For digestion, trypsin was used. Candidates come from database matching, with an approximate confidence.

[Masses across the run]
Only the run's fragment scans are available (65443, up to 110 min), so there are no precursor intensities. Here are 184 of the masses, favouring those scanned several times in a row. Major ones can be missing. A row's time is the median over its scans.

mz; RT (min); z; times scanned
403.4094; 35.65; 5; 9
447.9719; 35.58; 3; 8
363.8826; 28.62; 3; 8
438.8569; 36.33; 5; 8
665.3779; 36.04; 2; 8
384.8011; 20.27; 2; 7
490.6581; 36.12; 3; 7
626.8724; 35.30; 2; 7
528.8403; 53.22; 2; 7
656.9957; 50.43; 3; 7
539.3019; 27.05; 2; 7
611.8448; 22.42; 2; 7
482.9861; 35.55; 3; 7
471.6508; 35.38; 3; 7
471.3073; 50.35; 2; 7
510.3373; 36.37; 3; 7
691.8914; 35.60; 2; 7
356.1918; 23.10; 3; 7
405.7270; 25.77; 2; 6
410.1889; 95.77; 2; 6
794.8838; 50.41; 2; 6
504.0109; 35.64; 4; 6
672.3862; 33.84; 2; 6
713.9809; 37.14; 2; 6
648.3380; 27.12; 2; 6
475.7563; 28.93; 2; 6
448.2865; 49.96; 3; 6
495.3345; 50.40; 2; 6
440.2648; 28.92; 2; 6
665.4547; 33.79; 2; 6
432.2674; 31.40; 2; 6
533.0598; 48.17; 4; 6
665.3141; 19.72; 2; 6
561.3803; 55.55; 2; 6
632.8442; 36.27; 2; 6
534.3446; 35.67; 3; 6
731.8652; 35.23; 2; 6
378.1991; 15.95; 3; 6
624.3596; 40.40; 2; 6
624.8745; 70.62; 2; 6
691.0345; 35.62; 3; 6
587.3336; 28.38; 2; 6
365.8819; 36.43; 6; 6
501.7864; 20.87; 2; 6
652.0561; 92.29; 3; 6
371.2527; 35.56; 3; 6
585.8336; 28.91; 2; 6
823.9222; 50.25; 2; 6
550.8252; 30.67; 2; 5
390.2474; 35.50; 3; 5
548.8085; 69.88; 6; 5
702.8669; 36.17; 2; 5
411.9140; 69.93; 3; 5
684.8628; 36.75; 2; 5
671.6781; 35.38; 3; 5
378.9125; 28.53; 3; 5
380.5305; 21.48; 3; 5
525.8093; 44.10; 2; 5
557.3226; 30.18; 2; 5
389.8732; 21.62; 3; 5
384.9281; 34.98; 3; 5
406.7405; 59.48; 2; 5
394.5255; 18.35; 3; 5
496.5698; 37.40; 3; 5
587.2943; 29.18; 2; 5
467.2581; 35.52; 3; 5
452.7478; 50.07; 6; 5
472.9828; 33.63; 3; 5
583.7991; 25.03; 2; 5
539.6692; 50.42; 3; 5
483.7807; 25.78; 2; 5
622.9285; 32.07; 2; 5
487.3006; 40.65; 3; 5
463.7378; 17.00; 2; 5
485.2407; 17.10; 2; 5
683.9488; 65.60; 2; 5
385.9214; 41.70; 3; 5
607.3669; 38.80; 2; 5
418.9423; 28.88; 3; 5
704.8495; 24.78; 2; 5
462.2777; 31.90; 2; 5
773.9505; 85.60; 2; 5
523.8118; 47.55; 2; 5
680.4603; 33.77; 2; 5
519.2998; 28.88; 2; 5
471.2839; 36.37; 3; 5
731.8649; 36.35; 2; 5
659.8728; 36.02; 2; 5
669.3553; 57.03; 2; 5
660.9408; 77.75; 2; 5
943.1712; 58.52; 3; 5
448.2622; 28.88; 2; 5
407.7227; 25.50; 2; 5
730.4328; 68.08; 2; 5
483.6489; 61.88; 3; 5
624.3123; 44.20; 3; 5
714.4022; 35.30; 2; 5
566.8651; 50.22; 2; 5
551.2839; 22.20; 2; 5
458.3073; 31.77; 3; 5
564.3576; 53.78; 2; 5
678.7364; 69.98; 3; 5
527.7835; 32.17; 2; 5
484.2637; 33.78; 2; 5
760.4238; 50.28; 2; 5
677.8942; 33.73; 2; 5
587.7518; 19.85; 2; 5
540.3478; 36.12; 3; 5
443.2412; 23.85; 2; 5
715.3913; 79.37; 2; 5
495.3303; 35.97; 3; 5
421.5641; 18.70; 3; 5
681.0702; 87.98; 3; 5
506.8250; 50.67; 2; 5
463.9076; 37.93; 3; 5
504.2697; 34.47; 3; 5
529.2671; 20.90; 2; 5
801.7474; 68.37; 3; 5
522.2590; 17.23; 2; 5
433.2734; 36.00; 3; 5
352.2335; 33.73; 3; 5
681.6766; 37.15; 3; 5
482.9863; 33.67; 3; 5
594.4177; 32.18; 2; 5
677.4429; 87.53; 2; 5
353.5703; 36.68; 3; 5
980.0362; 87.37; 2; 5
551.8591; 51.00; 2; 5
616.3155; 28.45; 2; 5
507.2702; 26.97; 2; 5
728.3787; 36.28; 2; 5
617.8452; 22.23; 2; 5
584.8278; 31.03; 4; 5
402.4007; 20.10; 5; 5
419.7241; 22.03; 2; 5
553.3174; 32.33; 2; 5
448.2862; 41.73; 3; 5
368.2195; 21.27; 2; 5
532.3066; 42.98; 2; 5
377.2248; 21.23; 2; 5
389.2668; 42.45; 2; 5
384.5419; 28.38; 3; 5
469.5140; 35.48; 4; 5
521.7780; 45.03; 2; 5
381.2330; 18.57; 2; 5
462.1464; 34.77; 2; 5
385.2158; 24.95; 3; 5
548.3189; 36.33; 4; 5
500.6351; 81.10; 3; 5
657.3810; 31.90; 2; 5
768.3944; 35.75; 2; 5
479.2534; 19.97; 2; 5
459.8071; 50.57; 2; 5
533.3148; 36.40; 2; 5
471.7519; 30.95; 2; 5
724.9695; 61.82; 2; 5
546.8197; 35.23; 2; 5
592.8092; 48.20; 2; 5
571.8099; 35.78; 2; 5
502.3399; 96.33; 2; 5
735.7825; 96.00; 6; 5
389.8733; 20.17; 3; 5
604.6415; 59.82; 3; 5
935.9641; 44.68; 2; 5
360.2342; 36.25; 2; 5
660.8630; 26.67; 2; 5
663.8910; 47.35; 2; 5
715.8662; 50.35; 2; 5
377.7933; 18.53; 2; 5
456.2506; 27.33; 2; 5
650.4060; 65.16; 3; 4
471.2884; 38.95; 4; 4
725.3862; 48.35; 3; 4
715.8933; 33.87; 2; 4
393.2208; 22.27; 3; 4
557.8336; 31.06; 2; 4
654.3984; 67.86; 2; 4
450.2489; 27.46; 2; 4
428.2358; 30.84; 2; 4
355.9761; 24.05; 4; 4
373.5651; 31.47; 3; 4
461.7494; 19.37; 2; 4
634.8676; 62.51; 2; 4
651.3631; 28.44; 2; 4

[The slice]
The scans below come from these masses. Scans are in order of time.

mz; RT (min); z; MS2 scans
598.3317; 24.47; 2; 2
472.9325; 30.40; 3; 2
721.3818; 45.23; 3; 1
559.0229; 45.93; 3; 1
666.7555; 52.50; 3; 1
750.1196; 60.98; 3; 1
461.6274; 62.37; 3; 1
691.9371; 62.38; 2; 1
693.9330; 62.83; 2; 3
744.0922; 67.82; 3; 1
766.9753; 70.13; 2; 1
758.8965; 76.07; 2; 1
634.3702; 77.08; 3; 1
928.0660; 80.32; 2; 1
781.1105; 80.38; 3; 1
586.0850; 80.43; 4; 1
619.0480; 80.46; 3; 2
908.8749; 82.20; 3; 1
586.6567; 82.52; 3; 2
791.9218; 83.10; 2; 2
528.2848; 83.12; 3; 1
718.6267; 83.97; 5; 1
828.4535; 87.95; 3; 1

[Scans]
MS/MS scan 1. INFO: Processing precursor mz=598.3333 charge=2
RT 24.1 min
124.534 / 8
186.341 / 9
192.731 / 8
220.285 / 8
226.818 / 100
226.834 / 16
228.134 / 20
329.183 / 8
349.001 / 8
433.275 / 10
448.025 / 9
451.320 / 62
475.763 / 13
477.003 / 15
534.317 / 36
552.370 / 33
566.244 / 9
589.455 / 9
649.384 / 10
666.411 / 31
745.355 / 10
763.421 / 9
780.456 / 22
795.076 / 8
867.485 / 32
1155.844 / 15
Peptide candidates:
1. LNTSNNTK(+304.21) (99%)
Fragment assignments: 228.134 (b2+), 329.183 (b3+), 451.320 (y1+), 475.763 (y6-H2O++), 552.370 (y2+), 649.384 (y3-NH3+), 666.411 (y3+), 745.355 (b7+), 763.421 (y4-NH3+), 780.456 (y4+), 867.485 (y5+)

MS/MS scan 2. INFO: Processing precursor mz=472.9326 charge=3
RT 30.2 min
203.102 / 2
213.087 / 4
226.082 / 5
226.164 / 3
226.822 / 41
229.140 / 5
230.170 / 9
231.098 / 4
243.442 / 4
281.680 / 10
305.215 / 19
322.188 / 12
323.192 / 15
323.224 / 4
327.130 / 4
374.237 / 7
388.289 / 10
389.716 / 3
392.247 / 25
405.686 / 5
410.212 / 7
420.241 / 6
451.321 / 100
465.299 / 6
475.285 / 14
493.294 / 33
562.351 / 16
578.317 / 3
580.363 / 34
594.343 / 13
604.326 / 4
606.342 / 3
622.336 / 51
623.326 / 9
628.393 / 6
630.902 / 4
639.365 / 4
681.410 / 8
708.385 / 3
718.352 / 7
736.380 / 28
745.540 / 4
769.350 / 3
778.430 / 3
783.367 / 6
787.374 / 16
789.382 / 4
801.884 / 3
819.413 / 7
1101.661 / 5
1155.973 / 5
Peptide candidates:
1. (+304.21)-STENTEK(+304.21) (99%)
Fragment assignments: 203.102 (int TE-CO), 213.087 (int TE-H2O), 226.164 (y1++), 231.098 (int TE), 281.680 (y2-H2O++), 305.215 (intact tag), 389.716 (y4-NH3++), 392.247 (b1+), 451.321 (y1+), 465.299 (a2+), 475.285 (b2-H2O+), 493.294 (b2+), 562.351 (y2-H2O+), 580.363 (y2+), 594.343 (a3+), 604.326 (b3-H2O+), 622.336 (b3+), 681.410 (y3+), 708.385 (a4+), 736.380 (b4+), 778.430 (y4-NH3+), 819.413 (b5-H2O+)

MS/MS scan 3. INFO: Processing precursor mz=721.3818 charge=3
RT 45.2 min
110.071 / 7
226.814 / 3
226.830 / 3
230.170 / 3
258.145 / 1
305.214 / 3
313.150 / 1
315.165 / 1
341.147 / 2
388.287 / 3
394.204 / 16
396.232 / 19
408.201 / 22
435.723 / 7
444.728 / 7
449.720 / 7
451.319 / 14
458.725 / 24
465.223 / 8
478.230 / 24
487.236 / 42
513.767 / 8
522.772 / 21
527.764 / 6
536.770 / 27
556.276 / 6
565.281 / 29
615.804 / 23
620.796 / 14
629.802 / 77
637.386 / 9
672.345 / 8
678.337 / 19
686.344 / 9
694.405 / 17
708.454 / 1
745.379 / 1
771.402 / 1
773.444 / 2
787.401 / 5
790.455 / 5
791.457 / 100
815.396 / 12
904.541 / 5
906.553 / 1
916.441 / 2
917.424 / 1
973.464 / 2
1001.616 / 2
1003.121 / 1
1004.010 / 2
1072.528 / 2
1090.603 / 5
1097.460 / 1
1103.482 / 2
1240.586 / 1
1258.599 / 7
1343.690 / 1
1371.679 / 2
Peptide candidates:
1. (+304.21)-DNSGHTGVGEIPGGEK(+304.21) (99%)
Fragment assignments: 110.071 (Imm-H), 258.145 (int TGV), 305.214 (intact tag), 315.165 (int TGVG), 341.147 (int PGGE), 396.232 (y5++), 408.201 (b5++), 449.720 (b6-H2O++), 451.319 (y1+), 458.725 (b6++), 478.230 (b7-H2O++), 487.236 (b7++), 527.764 (b8-H2O++), 536.770 (b8++), 556.276 (b9-H2O++), 565.281 (b9++), 620.796 (b10-H2O++), 629.802 (b10++), 637.386 (y3+), 678.337 (b4+), 686.344 (b11++), 694.405 (y4+), 773.444 (y5-H2O+), 787.401 (a5+), 791.457 (y5+), 815.396 (b5+), 904.541 (y6+), 916.441 (b6+), 973.464 (b7+), 1072.528 (b8+), 1090.603 (y8+), 1240.586 (b10-H2O+), 1258.599 (b10+), 1343.690 (a11+), 1371.679 (b11+)

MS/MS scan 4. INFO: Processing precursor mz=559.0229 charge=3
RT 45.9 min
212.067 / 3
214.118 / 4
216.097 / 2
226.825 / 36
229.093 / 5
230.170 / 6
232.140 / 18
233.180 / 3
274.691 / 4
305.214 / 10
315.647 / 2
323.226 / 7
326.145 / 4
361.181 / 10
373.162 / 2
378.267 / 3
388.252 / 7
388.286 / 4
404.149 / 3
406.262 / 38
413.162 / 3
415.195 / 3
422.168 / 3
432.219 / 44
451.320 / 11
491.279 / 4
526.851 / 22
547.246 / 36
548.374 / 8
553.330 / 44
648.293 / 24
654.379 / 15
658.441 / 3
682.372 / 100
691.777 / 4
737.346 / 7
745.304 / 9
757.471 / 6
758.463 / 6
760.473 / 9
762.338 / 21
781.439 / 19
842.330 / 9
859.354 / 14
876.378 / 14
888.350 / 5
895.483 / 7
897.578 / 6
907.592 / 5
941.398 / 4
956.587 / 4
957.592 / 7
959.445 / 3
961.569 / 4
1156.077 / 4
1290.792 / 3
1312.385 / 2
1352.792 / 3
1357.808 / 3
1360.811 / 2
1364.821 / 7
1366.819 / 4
Peptide candidates: no confident match

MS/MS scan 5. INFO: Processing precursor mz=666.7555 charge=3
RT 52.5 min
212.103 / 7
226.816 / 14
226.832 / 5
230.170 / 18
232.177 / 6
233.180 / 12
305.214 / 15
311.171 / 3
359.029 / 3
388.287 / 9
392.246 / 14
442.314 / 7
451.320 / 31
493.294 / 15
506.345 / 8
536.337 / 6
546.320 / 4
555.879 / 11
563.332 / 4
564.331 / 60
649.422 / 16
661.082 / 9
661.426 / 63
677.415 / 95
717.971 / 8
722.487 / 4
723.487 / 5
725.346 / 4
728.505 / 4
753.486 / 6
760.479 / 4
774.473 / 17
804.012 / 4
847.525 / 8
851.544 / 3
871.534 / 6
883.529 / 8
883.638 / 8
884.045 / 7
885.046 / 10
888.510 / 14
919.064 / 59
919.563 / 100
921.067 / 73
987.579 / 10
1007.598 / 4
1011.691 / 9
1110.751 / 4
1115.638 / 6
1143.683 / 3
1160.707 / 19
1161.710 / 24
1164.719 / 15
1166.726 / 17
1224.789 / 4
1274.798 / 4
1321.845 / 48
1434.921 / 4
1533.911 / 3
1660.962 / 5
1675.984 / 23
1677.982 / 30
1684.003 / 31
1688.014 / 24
Peptide candidates:
1. (+304.21)-STALPNVQK(+304.21)K(+304.21) (99%)
Fragment assignments: 212.103 (int PN), 305.214 (intact tag), 311.171 (int PNV), 392.246 (b1+), 442.314 (y2++), 451.320 (y1+), 493.294 (b2+), 506.345 (y3++), 536.337 (a3+), 546.320 (b3-H2O+), 555.879 (y4++), 564.331 (b3+), 649.422 (a4+), 661.082 (precursor-NH3+++), 661.426 (y6++), 677.415 (b4+), 717.971 (y7++), 753.486 (y8++), 774.473 (b5+), 804.012 (y9++), 871.534 (int PNVQK(+304.21)), 888.510 (b6+), 987.579 (b7+), 1110.751 (y4+), 1115.638 (b8+), 1224.789 (y5+), 1321.845 (y6+), 1434.921 (y7+)

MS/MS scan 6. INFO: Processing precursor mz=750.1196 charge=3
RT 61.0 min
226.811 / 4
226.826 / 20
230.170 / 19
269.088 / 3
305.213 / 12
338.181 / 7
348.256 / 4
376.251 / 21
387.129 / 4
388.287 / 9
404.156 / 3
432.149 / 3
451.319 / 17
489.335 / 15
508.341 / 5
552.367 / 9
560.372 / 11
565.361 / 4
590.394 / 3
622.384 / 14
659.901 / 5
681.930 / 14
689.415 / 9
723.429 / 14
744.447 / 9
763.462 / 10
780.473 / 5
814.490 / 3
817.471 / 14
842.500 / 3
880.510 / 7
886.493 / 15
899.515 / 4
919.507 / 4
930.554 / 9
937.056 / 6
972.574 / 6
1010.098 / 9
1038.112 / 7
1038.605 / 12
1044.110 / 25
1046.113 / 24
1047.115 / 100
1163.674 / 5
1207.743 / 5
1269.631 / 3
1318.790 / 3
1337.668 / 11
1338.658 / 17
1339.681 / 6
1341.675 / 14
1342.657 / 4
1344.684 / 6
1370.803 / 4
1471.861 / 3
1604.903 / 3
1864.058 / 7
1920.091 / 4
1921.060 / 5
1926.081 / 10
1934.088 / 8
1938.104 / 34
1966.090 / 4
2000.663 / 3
Peptide candidates:
1. (+304.21)-AIAEQLK(+304.21)YTGNK(+304.21) (99%)
Fragment assignments: 305.213 (intact tag), 348.256 (a1+), 376.251 (b1+), 451.319 (y1+), 489.335 (b2+), 560.372 (b3+), 565.361 (y2+), 622.384 (y3+), 659.901 (y6++), 681.930 (b7++), 689.415 (b4+), 723.429 (y4+), 744.447 (precursor-NH3+++), 763.462 (b8++), 780.473 (y8++), 817.471 (b5+), 842.500 (b10++), 880.510 (y10++), 886.493 (y5+), 899.515 (b11++), 930.554 (b6+), 937.056 (y11++), 1318.790 (y6+)

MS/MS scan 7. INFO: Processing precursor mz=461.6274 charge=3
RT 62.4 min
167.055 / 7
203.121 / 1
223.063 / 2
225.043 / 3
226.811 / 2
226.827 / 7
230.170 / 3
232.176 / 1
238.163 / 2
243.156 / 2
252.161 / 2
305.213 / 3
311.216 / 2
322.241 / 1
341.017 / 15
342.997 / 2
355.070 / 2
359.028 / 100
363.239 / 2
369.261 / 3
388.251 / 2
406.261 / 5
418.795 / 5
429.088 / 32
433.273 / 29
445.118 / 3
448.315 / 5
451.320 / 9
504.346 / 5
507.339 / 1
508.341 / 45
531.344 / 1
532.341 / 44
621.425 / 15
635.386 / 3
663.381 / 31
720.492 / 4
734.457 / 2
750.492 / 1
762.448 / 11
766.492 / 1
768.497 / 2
Peptide candidates:
1. (+304.21)-QVMVIGK(+304.21) (99%)
Fragment assignments: 305.213 (intact tag), 311.216 (y3++), 433.273 (b1+), 451.320 (y1+), 504.346 (a2+), 508.341 (y2+), 532.341 (b2+), 621.425 (y3+), 635.386 (a3+), 663.381 (b3+), 720.492 (y4+), 734.457 (a4+), 762.448 (b4+)

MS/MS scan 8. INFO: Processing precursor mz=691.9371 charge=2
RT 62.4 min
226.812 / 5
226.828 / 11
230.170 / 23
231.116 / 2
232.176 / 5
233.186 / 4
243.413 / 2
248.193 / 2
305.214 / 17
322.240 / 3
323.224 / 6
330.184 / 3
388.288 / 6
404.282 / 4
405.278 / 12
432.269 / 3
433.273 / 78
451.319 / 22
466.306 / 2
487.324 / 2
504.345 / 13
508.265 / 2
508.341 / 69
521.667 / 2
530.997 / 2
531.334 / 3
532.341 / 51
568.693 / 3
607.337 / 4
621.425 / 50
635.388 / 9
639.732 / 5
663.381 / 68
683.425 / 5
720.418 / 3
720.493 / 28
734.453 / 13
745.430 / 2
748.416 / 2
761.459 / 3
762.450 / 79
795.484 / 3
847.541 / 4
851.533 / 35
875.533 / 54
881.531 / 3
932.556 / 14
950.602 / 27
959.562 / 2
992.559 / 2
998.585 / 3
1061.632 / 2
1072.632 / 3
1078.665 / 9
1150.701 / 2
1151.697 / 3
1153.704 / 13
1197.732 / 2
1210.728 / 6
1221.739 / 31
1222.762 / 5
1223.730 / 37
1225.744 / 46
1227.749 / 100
Same neutral mass as scan 7, in a different charge state and at about the same time. Recurring here: scan 7's b1+, b2+, b3+, b4+, y1+, y2+, y3+ and y4+.
Peptide candidates:
1. (+304.21)-QVMVIGK(+304.21) (99%)
Fragment assignments: 231.116 (int VM), 305.214 (intact tag), 330.184 (int VMV), 405.278 (a1+), 433.273 (b1+), 451.319 (y1+), 504.345 (a2+), 508.341 (y2+), 532.341 (b2+), 621.425 (y3+), 635.388 (a3+), 663.381 (b3+), 683.425 (precursor-NH3++), 720.493 (y4+), 734.453 (a4+), 745.430 (b4-NH3+), 762.450 (b4+), 847.541 (a5+), 851.533 (y5+), 875.533 (b5+), 932.556 (b6+), 950.602 (y6+)

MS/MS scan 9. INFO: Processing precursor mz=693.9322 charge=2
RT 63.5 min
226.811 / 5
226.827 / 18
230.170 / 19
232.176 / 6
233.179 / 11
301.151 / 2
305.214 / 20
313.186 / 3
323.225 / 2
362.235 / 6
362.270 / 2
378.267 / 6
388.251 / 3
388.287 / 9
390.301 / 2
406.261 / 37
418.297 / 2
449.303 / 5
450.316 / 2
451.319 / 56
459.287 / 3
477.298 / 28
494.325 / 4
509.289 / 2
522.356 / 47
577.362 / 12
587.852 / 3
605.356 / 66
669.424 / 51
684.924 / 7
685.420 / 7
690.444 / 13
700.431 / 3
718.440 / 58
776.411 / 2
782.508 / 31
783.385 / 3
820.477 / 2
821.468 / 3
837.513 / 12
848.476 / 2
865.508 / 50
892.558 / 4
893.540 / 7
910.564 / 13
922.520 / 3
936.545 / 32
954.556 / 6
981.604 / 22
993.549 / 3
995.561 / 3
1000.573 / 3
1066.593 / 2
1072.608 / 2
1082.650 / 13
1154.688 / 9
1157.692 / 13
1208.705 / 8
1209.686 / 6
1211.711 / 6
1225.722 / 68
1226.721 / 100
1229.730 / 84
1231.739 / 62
Peptide candidates:
1. (+304.21)-TAQLFAK(+304.21) (99%)
Fragment assignments: 305.214 (intact tag), 313.186 (int AQL), 378.267 (a1+), 406.261 (b1+), 449.303 (a2+), 451.319 (y1+), 459.287 (b2-H2O+), 477.298 (b2+), 522.356 (y2+), 577.362 (a3+), 605.356 (b3+), 669.424 (y3+), 684.924 (precursor-H2O++), 685.420 (precursor-NH3++), 690.444 (a4+), 700.431 (b4-H2O+), 718.440 (b4+), 782.508 (y4+), 837.513 (a5+), 848.476 (b5-NH3+), 865.508 (b5+), 893.540 (y5-NH3+), 910.564 (y5+), 936.545 (b6+), 981.604 (y6+)

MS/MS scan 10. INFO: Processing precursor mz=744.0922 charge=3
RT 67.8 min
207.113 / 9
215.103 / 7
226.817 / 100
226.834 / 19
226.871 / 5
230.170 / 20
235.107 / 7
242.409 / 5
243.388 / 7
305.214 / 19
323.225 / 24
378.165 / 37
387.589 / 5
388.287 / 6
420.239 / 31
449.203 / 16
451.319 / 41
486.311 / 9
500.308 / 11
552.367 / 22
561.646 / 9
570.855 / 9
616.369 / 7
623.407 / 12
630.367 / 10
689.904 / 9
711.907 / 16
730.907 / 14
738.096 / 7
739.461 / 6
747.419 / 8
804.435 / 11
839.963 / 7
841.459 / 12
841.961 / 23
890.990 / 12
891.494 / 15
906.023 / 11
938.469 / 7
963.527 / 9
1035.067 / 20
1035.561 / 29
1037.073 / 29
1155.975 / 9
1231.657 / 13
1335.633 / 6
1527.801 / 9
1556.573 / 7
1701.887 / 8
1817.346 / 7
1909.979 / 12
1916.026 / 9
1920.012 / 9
Peptide candidates:
1. (+304.21)-N(+0.98)K(+304.21)FPYSNFATK(+304.21) (99%)
Fragment assignments: 305.214 (intact tag), 420.239 (b1+), 451.319 (y1+), 500.308 (b3++), 552.367 (y2+), 623.407 (y3+), 630.367 (b5++), 730.907 (b7++), 738.096 (precursor-H2O+++), 804.435 (b8++), 839.963 (b9++), 906.023 (y10++), 1231.657 (y8+)

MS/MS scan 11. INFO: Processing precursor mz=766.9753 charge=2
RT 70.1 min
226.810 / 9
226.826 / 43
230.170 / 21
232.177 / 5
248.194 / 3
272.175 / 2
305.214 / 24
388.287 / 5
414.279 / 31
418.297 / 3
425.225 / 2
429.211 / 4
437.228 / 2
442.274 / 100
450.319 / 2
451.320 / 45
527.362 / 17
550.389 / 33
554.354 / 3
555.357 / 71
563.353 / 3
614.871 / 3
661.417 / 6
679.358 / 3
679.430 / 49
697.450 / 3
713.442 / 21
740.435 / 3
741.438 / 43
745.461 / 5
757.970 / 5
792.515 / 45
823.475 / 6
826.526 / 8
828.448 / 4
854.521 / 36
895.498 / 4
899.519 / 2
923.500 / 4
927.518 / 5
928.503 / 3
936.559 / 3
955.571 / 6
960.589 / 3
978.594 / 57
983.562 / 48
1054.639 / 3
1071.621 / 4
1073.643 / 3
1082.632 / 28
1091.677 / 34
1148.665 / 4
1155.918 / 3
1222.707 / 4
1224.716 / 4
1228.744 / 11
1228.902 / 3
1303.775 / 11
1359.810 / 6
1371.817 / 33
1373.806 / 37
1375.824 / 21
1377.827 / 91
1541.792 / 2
Peptide candidates:
1. (+304.21)-HLWLEVK(+304.21) (99%)
Fragment assignments: 305.214 (intact tag), 414.279 (a1+), 429.211 (int WLE), 442.274 (b1+), 451.320 (y1+), 527.362 (a2+), 550.389 (y2+), 555.357 (b2+), 661.417 (y3-H2O+), 679.430 (y3+), 713.442 (a3+), 741.438 (b3+), 757.970 (precursor-H2O++), 792.515 (y4+), 826.526 (a4+), 854.521 (b4+), 955.571 (a5+), 960.589 (y5-H2O+), 978.594 (y5+), 983.562 (b5+), 1054.639 (a6+), 1082.632 (b6+), 1091.677 (y6+)

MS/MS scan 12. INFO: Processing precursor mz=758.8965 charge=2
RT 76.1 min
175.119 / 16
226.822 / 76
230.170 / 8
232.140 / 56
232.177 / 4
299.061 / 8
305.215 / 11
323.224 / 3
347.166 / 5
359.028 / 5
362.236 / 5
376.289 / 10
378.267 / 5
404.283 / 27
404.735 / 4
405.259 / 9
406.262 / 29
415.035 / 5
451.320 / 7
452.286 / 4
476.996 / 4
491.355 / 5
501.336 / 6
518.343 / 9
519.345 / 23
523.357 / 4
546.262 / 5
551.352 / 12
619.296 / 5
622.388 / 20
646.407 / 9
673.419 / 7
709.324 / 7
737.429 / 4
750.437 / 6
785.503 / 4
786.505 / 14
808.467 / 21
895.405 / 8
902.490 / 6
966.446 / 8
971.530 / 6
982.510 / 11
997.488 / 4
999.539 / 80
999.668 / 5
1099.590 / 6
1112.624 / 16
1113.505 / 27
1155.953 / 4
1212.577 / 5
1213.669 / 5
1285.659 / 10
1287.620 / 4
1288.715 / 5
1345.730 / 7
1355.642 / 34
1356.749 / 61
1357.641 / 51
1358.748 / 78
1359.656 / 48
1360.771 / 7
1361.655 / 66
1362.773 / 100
Peptide candidates:
1. (+304.21)-VFAWYQADGR (99%)
Fragment assignments: 175.119 (y1+), 232.140 (y2+), 305.215 (intact tag), 347.166 (y3+), 376.289 (a1+), 404.283 (b1+), 523.357 (a2+), 546.262 (y5+), 551.352 (b2+), 622.388 (b3+), 709.324 (y6+), 808.467 (b4+), 895.405 (y7+), 966.446 (y8+), 971.530 (b5+), 1099.590 (b6+), 1113.505 (y9+), 1285.659 (b8+)
Probable co-eluting peptide: (+304.21)-TIPGLIANMQR (2+, m/z 759.44): 519.345 (b2+), 619.296 (y5+), 673.419 (b4+), 786.505 (b5+), 902.490 (y8+), 999.539 (y9+), 1112.624 (y10+)

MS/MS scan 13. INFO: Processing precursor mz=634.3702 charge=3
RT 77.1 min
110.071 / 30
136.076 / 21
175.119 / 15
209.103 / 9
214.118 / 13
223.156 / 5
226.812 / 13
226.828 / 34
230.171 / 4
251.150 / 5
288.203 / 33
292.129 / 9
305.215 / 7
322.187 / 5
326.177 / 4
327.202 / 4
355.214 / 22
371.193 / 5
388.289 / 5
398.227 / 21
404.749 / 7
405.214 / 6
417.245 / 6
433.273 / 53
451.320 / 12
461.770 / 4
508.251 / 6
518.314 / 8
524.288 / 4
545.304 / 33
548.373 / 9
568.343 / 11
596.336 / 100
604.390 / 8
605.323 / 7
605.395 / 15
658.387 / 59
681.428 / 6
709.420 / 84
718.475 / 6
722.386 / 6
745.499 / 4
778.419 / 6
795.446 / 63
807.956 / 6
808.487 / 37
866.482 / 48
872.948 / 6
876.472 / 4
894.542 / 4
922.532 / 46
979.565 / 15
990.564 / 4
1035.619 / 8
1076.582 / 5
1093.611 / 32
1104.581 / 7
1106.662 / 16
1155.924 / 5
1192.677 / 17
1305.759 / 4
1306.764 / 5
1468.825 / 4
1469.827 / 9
Peptide candidates:
1. (+304.21)-QYLVNLAHLQEIR (99%)
Fragment assignments: 110.071 (Imm-H), 136.076 (Imm-Y), 175.119 (y1+), 209.103 (int AH), 214.118 (int VN), 223.156 (int HL-CO), 251.150 (int HL), 288.203 (y2+), 305.215 (intact tag), 322.187 (int LAH), 327.202 (int LVN), 371.193 (int LQE), 398.227 (y6++), 417.245 (y3+), 433.273 (b1+), 508.251 (int HLQE), 545.304 (y4+), 568.343 (a2+), 596.336 (b2+), 658.387 (y5+), 681.428 (a3+), 709.420 (b3+), 778.419 (y6-NH3+), 795.446 (y6+), 808.487 (b4+), 866.482 (y7+), 922.532 (b5+), 979.565 (y8+), 1035.619 (b6+), 1076.582 (y9-NH3+), 1093.611 (y9+), 1106.662 (b7+), 1192.677 (y10+), 1305.759 (y11+), 1306.764 (y11+ iso1), 1468.825 (y12+)

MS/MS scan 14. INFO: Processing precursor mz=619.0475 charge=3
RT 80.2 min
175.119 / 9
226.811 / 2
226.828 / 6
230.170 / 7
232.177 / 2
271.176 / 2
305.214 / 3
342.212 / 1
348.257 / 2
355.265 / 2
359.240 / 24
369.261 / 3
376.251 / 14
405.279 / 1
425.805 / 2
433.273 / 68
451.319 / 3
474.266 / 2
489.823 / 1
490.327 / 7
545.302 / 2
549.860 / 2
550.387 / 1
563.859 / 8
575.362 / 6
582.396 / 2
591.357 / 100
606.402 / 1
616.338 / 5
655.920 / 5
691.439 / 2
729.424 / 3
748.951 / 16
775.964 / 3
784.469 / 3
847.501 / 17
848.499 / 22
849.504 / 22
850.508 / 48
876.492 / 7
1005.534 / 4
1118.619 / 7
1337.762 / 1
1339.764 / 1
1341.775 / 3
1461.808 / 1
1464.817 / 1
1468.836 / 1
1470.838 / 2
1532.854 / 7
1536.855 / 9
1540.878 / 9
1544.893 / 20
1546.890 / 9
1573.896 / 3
Peptide candidates:
1. (+304.21)-K(+304.21)LEFLAADALR (99%)
Fragment assignments: 175.119 (y1+), 271.176 (y2-NH3+), 305.214 (intact tag), 342.212 (y3-NH3+), 359.240 (y3+), 369.261 (b1++), 425.805 (b2++), 474.266 (y4+), 490.327 (b3++), 545.302 (y5+), 563.859 (b4++), 616.338 (y6+), 655.920 (b6++), 691.439 (b7++), 729.424 (y7+), 748.951 (b8++), 775.964 (b9-NH3++), 784.469 (b9++), 876.492 (y8+), 1005.534 (y9+), 1118.619 (y10+)

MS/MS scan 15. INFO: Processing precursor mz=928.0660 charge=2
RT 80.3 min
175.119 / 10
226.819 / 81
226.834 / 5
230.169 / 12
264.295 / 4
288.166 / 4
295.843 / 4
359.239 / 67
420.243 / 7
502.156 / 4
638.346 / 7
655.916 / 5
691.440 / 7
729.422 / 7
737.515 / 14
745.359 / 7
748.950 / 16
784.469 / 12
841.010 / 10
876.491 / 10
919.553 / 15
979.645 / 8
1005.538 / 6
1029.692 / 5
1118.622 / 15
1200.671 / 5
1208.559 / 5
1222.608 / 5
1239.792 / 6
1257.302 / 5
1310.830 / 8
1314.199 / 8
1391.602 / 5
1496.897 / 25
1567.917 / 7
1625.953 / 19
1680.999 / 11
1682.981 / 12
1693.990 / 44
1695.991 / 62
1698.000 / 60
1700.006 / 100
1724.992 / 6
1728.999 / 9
The same neutral mass as scan 14, in a different charge state and at about the same time. Shared peaks include that scan's b8++, b9++, y1+, y3+, y7+, y8+, y9+ and y10+.
Peptide candidates:
1. (+304.21)-K(+304.21)LEFLAADALR (99%)
Fragment assignments: 175.119 (y1+), 359.239 (y3+), 655.916 (b6++), 691.440 (b7++), 729.422 (y7+), 737.515 (b1+), 748.950 (b8++), 784.469 (b9++), 841.010 (b10++), 876.491 (y8+), 919.553 (precursor-NH3++), 979.645 (b3+), 1005.538 (y9+), 1118.622 (y10+), 1239.792 (b5+), 1310.830 (b6+), 1496.897 (b8+), 1567.917 (b9+), 1680.999 (b10+)

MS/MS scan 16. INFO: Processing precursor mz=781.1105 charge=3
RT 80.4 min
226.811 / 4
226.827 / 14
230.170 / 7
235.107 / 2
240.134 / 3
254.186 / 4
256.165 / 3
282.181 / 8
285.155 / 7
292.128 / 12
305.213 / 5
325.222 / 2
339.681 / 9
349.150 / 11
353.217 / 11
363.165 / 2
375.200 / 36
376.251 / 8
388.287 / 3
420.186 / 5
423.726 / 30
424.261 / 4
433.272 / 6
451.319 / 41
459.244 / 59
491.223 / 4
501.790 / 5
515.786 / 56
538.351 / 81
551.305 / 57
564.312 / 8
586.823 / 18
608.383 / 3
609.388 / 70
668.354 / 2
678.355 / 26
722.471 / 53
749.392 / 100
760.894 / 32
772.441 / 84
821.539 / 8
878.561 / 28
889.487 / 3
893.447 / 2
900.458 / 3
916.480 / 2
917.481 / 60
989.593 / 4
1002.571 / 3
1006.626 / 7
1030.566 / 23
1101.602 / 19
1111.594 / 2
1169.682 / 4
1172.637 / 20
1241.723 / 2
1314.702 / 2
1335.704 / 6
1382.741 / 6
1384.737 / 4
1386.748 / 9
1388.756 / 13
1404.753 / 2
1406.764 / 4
Peptide candidates:
1. (+304.21)-AGMNAPAIAAYQGVLASK(+304.21) (99%)
Fragment assignments: 235.107 (int AY), 240.134 (int APA), 256.165 (int AIA), 282.181 (int PAI), 285.155 (int QGV), 292.128 (int YQ), 305.213 (intact tag), 349.150 (int YQG), 353.217 (int APAI), 363.165 (int AYQ), 376.251 (b1+), 420.186 (int AYQG), 433.272 (b2+), 451.319 (y1+), 538.351 (y2+), 564.312 (b3+), 609.388 (y3+), 678.355 (b4+), 722.471 (y4+), 749.392 (b5+), 821.539 (y5+), 878.561 (y6+), 889.487 (a7+), 900.458 (b7-NH3+), 917.481 (b7+), 989.593 (y7-NH3+), 1002.571 (a8+), 1006.626 (y7+), 1030.566 (b8+), 1101.602 (b9+), 1169.682 (y8+), 1172.637 (b10+), 1335.704 (b11+)

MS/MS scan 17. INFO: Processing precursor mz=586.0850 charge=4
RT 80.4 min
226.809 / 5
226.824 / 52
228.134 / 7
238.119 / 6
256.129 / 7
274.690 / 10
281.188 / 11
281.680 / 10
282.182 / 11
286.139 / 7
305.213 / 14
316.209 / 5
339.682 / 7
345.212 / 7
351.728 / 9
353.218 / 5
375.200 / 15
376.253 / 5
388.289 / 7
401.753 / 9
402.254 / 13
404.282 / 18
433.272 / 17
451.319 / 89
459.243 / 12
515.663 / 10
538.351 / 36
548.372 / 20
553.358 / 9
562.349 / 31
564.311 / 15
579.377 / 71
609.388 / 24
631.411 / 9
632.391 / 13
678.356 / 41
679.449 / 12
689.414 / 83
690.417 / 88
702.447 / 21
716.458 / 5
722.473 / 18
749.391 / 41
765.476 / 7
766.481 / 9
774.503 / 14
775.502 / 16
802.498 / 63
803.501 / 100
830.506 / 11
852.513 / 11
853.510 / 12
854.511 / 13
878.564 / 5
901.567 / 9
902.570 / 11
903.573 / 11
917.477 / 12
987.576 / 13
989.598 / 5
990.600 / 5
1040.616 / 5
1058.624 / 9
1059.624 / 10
Same neutral mass as scan 16, at another charge and at about the same time. The peaks in common include scan 16's b4+, b5+, b7+, y1+, y2+, y3+, y4+ and y6+.
Peptide candidates:
1. (+304.21)-AGMNAPAIAAYQGVLASK(+304.21) (99%)
Fragment assignments: 282.182 (int PAI), 305.213 (intact tag), 353.218 (int APAI), 376.253 (b1+), 433.272 (b2+), 451.319 (y1+), 538.351 (y2+), 564.311 (b3+), 609.388 (y3+), 678.356 (b4+), 722.473 (y4+), 749.391 (b5+), 878.564 (y6+), 917.477 (b7+), 989.598 (y7-NH3+), 990.600 (y7-NH3+ iso1)
Probable co-eluting peptide: (+304.21)-VLDGIVSSVQK(+304.21) (3+, m/z 585.03): 579.377 (y2+), 632.391 (b3+), 689.414 (b4+), 765.476 (y4+), 802.498 (b5+), 852.513 (y5+), 901.567 (b6+)

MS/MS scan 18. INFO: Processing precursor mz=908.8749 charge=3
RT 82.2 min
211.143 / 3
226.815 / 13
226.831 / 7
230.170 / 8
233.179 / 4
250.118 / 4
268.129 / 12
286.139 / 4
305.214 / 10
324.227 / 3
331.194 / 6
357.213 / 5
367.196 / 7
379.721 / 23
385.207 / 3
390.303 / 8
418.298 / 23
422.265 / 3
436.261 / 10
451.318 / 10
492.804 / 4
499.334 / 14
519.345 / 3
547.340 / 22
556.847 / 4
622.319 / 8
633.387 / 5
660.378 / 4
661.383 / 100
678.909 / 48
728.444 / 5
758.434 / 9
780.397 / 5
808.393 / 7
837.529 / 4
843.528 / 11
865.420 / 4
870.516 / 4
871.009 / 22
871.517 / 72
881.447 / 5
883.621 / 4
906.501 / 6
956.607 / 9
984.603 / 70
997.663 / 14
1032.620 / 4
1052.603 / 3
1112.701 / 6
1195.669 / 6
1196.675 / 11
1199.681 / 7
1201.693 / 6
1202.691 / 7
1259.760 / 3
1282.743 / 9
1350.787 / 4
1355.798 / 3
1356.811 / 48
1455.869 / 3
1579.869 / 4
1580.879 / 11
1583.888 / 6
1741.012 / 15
Peptide candidates:
1. (+304.21)-IENPLLPTSVPFDNK(+304.21)K(+304.21) (99%)
Fragment assignments: 211.143 (int PL), 268.129 (int PTS-H2O), 286.139 (int PTS), 305.214 (intact tag), 324.227 (int PLL), 385.207 (int PTSV), 390.303 (a1+), 418.298 (b1+), 451.318 (y1+), 499.334 (y3++), 519.345 (a2+), 547.340 (b2+), 556.847 (y4++), 633.387 (a3+), 661.383 (b3+), 678.909 (y6++), 728.444 (y7++), 758.434 (b4+), 843.528 (a5+), 871.009 (y10++), 871.517 (b5+), 883.621 (y2+), 906.501 (int PFDNK(+304.21)), 956.607 (a6+), 984.603 (b6+), 997.663 (y3+), 1032.620 (y13++), 1259.760 (y5+), 1350.787 (b10-H2O+), 1356.811 (y6+), 1455.869 (y7+), 1741.012 (y10+)

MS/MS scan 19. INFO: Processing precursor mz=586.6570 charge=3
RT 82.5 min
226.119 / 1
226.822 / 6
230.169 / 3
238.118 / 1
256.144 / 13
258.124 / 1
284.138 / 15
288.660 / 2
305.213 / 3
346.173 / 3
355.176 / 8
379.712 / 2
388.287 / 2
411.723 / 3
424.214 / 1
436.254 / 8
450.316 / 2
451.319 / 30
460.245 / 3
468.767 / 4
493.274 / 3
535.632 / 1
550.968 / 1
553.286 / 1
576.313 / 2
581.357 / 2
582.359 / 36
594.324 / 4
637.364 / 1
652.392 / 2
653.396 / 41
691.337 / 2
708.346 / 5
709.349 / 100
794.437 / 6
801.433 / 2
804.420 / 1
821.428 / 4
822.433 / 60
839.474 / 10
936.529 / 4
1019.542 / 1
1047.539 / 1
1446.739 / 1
Peptide candidates:
1. (+304.21)-MGTDLPWAMK(+304.21) (99%)
Fragment assignments: 256.144 (int PW-CO), 258.124 (int WA), 284.138 (int PW), 305.213 (intact tag), 355.176 (int PWA), 411.723 (y4-NH3++), 436.254 (b1+), 451.319 (y1+), 468.767 (y5++), 493.274 (b2+), 576.313 (b3-H2O+), 582.359 (y2+), 594.324 (b3+), 653.396 (y3+), 691.337 (b4-H2O+), 709.349 (b4+), 794.437 (a5+), 804.420 (b5-H2O+), 822.433 (b5+), 839.474 (y4+), 936.529 (y5+)

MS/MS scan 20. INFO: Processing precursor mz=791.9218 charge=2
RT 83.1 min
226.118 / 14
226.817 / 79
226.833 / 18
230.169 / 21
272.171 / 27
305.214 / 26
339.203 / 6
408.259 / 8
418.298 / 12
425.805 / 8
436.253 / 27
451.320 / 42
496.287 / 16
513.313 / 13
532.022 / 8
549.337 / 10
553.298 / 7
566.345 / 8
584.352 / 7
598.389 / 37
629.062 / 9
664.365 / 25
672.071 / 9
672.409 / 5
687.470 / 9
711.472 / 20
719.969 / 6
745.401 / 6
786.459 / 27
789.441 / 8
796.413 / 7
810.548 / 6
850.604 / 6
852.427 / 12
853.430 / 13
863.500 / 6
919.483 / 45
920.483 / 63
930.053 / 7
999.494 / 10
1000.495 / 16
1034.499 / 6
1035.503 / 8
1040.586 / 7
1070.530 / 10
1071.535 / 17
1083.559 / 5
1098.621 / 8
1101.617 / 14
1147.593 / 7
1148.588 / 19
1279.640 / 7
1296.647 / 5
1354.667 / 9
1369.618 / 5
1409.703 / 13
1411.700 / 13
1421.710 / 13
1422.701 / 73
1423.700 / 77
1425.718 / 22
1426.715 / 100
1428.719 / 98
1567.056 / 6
Peptide candidates:
1. (+304.21)-MLDMGFAPQLR (99%)
Fragment assignments: 305.214 (intact tag), 408.259 (a1+), 436.253 (b1+), 496.287 (y4-NH3+), 513.313 (y4+), 549.337 (b2+), 584.352 (y5+), 664.365 (b3+), 852.427 (b5+), 853.430 (b5+ iso1), 919.483 (y8+), 999.494 (b6+), 1034.499 (y9+), 1035.503 (y9+ iso1), 1070.530 (b7+), 1147.593 (y10+)

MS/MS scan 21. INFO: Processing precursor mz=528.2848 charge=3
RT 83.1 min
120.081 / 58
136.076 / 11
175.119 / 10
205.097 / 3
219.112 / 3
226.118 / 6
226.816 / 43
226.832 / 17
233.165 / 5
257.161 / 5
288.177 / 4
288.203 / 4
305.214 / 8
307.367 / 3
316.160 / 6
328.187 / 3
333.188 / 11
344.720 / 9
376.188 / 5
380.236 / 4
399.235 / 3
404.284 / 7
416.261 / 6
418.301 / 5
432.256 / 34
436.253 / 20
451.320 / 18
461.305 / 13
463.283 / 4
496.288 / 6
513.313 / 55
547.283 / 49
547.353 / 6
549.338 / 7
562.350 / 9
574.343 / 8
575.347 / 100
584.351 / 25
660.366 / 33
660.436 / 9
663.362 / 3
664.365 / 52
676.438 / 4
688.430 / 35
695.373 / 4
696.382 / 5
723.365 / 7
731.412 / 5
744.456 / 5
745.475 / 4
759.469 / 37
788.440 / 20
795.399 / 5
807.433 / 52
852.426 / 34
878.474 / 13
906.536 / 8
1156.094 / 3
The same neutral mass as scan 20, in a different charge state and at about the same time. Shared peaks include that scan's b1+, b2+, b3+, b5+, y4+ and y5+.
Peptide candidates:
1. (+304.21)-MLDMGFAPQLR (99%)
Fragment assignments: 120.081 (Imm-F), 175.119 (y1+), 257.161 (y4++), 288.203 (y2+), 305.214 (intact tag), 399.235 (y3-NH3+), 416.261 (y3+), 436.253 (b1+), 496.288 (y4-NH3+), 513.313 (y4+), 549.338 (b2+), 584.351 (y5+), 664.365 (b3+), 731.412 (y6+), 788.440 (y7+), 795.399 (b4+), 852.426 (b5+)

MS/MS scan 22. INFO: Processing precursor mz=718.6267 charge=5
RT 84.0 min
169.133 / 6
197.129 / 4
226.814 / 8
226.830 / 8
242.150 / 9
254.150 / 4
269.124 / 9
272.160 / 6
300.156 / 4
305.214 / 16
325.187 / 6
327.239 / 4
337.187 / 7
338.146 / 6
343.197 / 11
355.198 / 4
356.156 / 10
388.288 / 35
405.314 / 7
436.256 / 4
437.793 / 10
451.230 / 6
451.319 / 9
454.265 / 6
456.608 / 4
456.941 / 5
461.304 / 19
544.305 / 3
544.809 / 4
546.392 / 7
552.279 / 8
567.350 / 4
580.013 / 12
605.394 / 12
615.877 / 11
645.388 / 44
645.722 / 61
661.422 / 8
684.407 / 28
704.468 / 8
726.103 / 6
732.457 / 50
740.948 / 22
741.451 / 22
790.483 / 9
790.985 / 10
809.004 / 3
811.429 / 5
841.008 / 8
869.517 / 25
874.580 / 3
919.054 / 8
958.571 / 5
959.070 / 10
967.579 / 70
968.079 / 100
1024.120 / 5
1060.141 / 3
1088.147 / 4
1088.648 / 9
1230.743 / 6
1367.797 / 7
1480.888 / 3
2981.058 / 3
Peptide candidates:
1. ADIK(+304.21)PGNSLTLGAIPVGTVIHNIELRPGK(+304.21) (99%)
Fragment assignments: 169.133 (int PV-CO), 197.129 (int PV), 242.150 (int LGA), 254.150 (int PVG), 269.124 (int PGN), 272.160 (a3+), 300.156 (b3+), 305.214 (intact tag), 343.197 (int TLGA), 355.198 (int PVGT), 356.156 (int PGNS), 437.793 (y5++), 451.319 (y1+), 454.265 (int PVGTV), 456.608 (y9+++), 456.941 (y9+++ iso1), 544.305 (b8++), 544.809 (b8++ iso1), 546.392 (int IK(+304.21)), 567.350 (int PVGTVI), 580.013 (y13+++), 605.394 (y3+), 615.877 (y8++), 645.388 (y15+++), 645.722 (y15+++ iso1), 661.422 (int DIK(+304.21)), 684.407 (y9++), 732.457 (b4+), 740.948 (y10++), 741.451 (y10++ iso1), 790.483 (y11++), 790.985 (y11++ iso1), 841.008 (y12++), 869.517 (y13++), 874.580 (y5+), 919.054 (y14++), 958.571 (y15-H2O++), 959.070 (y15-NH3++), 967.579 (y15++), 968.079 (y15++ iso1), 1024.120 (y16++), 1088.147 (y18++), 1230.743 (y8+), 1367.797 (y9+), 1480.888 (y10+)

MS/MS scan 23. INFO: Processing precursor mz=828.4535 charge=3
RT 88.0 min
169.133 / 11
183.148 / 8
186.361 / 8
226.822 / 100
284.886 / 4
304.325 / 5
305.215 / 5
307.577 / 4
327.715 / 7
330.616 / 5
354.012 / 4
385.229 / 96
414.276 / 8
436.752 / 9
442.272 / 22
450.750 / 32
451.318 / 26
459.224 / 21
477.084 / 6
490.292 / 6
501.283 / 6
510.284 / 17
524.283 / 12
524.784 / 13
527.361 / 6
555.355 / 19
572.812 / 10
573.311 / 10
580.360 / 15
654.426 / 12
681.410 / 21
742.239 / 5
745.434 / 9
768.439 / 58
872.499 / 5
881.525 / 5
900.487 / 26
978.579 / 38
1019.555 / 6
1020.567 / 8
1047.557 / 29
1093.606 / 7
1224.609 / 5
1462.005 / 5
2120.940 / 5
Peptide candidates:
1. (+304.21)-HIVDMFPVFDPISTEK(+304.21) (99%)
Fragment assignments: 305.215 (intact tag), 327.715 (b3++), 385.229 (b4++), 414.276 (a1+), 442.272 (b1+), 450.750 (b5++), 451.318 (y1+), 459.224 (int IVDM), 524.283 (b6++), 524.784 (b6++ iso1), 527.361 (a2+), 555.355 (b2+), 572.812 (b7++), 573.311 (b7++ iso1), 580.360 (y2+), 654.426 (b3+), 681.410 (y3+), 768.439 (y4+), 872.499 (a5+), 881.525 (y5+), 900.487 (b5+), 978.579 (y6+), 1047.557 (b6+), 1093.606 (y7+)

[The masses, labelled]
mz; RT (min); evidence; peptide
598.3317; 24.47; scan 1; LNTSNNTK(+304.21)
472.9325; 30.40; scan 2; (+304.21)-STENTEK(+304.21)
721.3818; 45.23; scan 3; (+304.21)-DNSGHTGVGEIPGGEK(+304.21)
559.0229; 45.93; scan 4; unassigned
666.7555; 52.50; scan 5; (+304.21)-STALPNVQK(+304.21)K(+304.21)
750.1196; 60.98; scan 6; (+304.21)-AIAEQLK(+304.21)YTGNK(+304.21)
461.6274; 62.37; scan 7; (+304.21)-QVMVIGK(+304.21)
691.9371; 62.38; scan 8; (+304.21)-QVMVIGK(+304.21)
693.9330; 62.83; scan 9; (+304.21)-TAQLFAK(+304.21)
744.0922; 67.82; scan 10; (+304.21)-N(+0.98)K(+304.21)FPYSNFATK(+304.21)
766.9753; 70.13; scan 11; (+304.21)-HLWLEVK(+304.21)
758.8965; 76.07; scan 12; (+304.21)-VFAWYQADGR
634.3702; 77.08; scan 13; (+304.21)-QYLVNLAHLQEIR
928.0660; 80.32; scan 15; (+304.21)-K(+304.21)LEFLAADALR
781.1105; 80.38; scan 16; (+304.21)-AGMNAPAIAAYQGVLASK(+304.21)
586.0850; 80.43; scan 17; (+304.21)-AGMNAPAIAAYQGVLASK(+304.21)
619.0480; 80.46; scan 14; (+304.21)-K(+304.21)LEFLAADALR
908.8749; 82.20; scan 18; (+304.21)-IENPLLPTSVPFDNK(+304.21)K(+304.21)
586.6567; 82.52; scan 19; (+304.21)-MGTDLPWAMK(+304.21)
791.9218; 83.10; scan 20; (+304.21)-MLDMGFAPQLR
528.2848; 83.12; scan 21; (+304.21)-MLDMGFAPQLR
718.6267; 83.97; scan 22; ADIK(+304.21)PGNSLTLGAIPVGTVIHNIELRPGK(+304.21)
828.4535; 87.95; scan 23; (+304.21)-HIVDMFPVFDPISTEK(+304.21)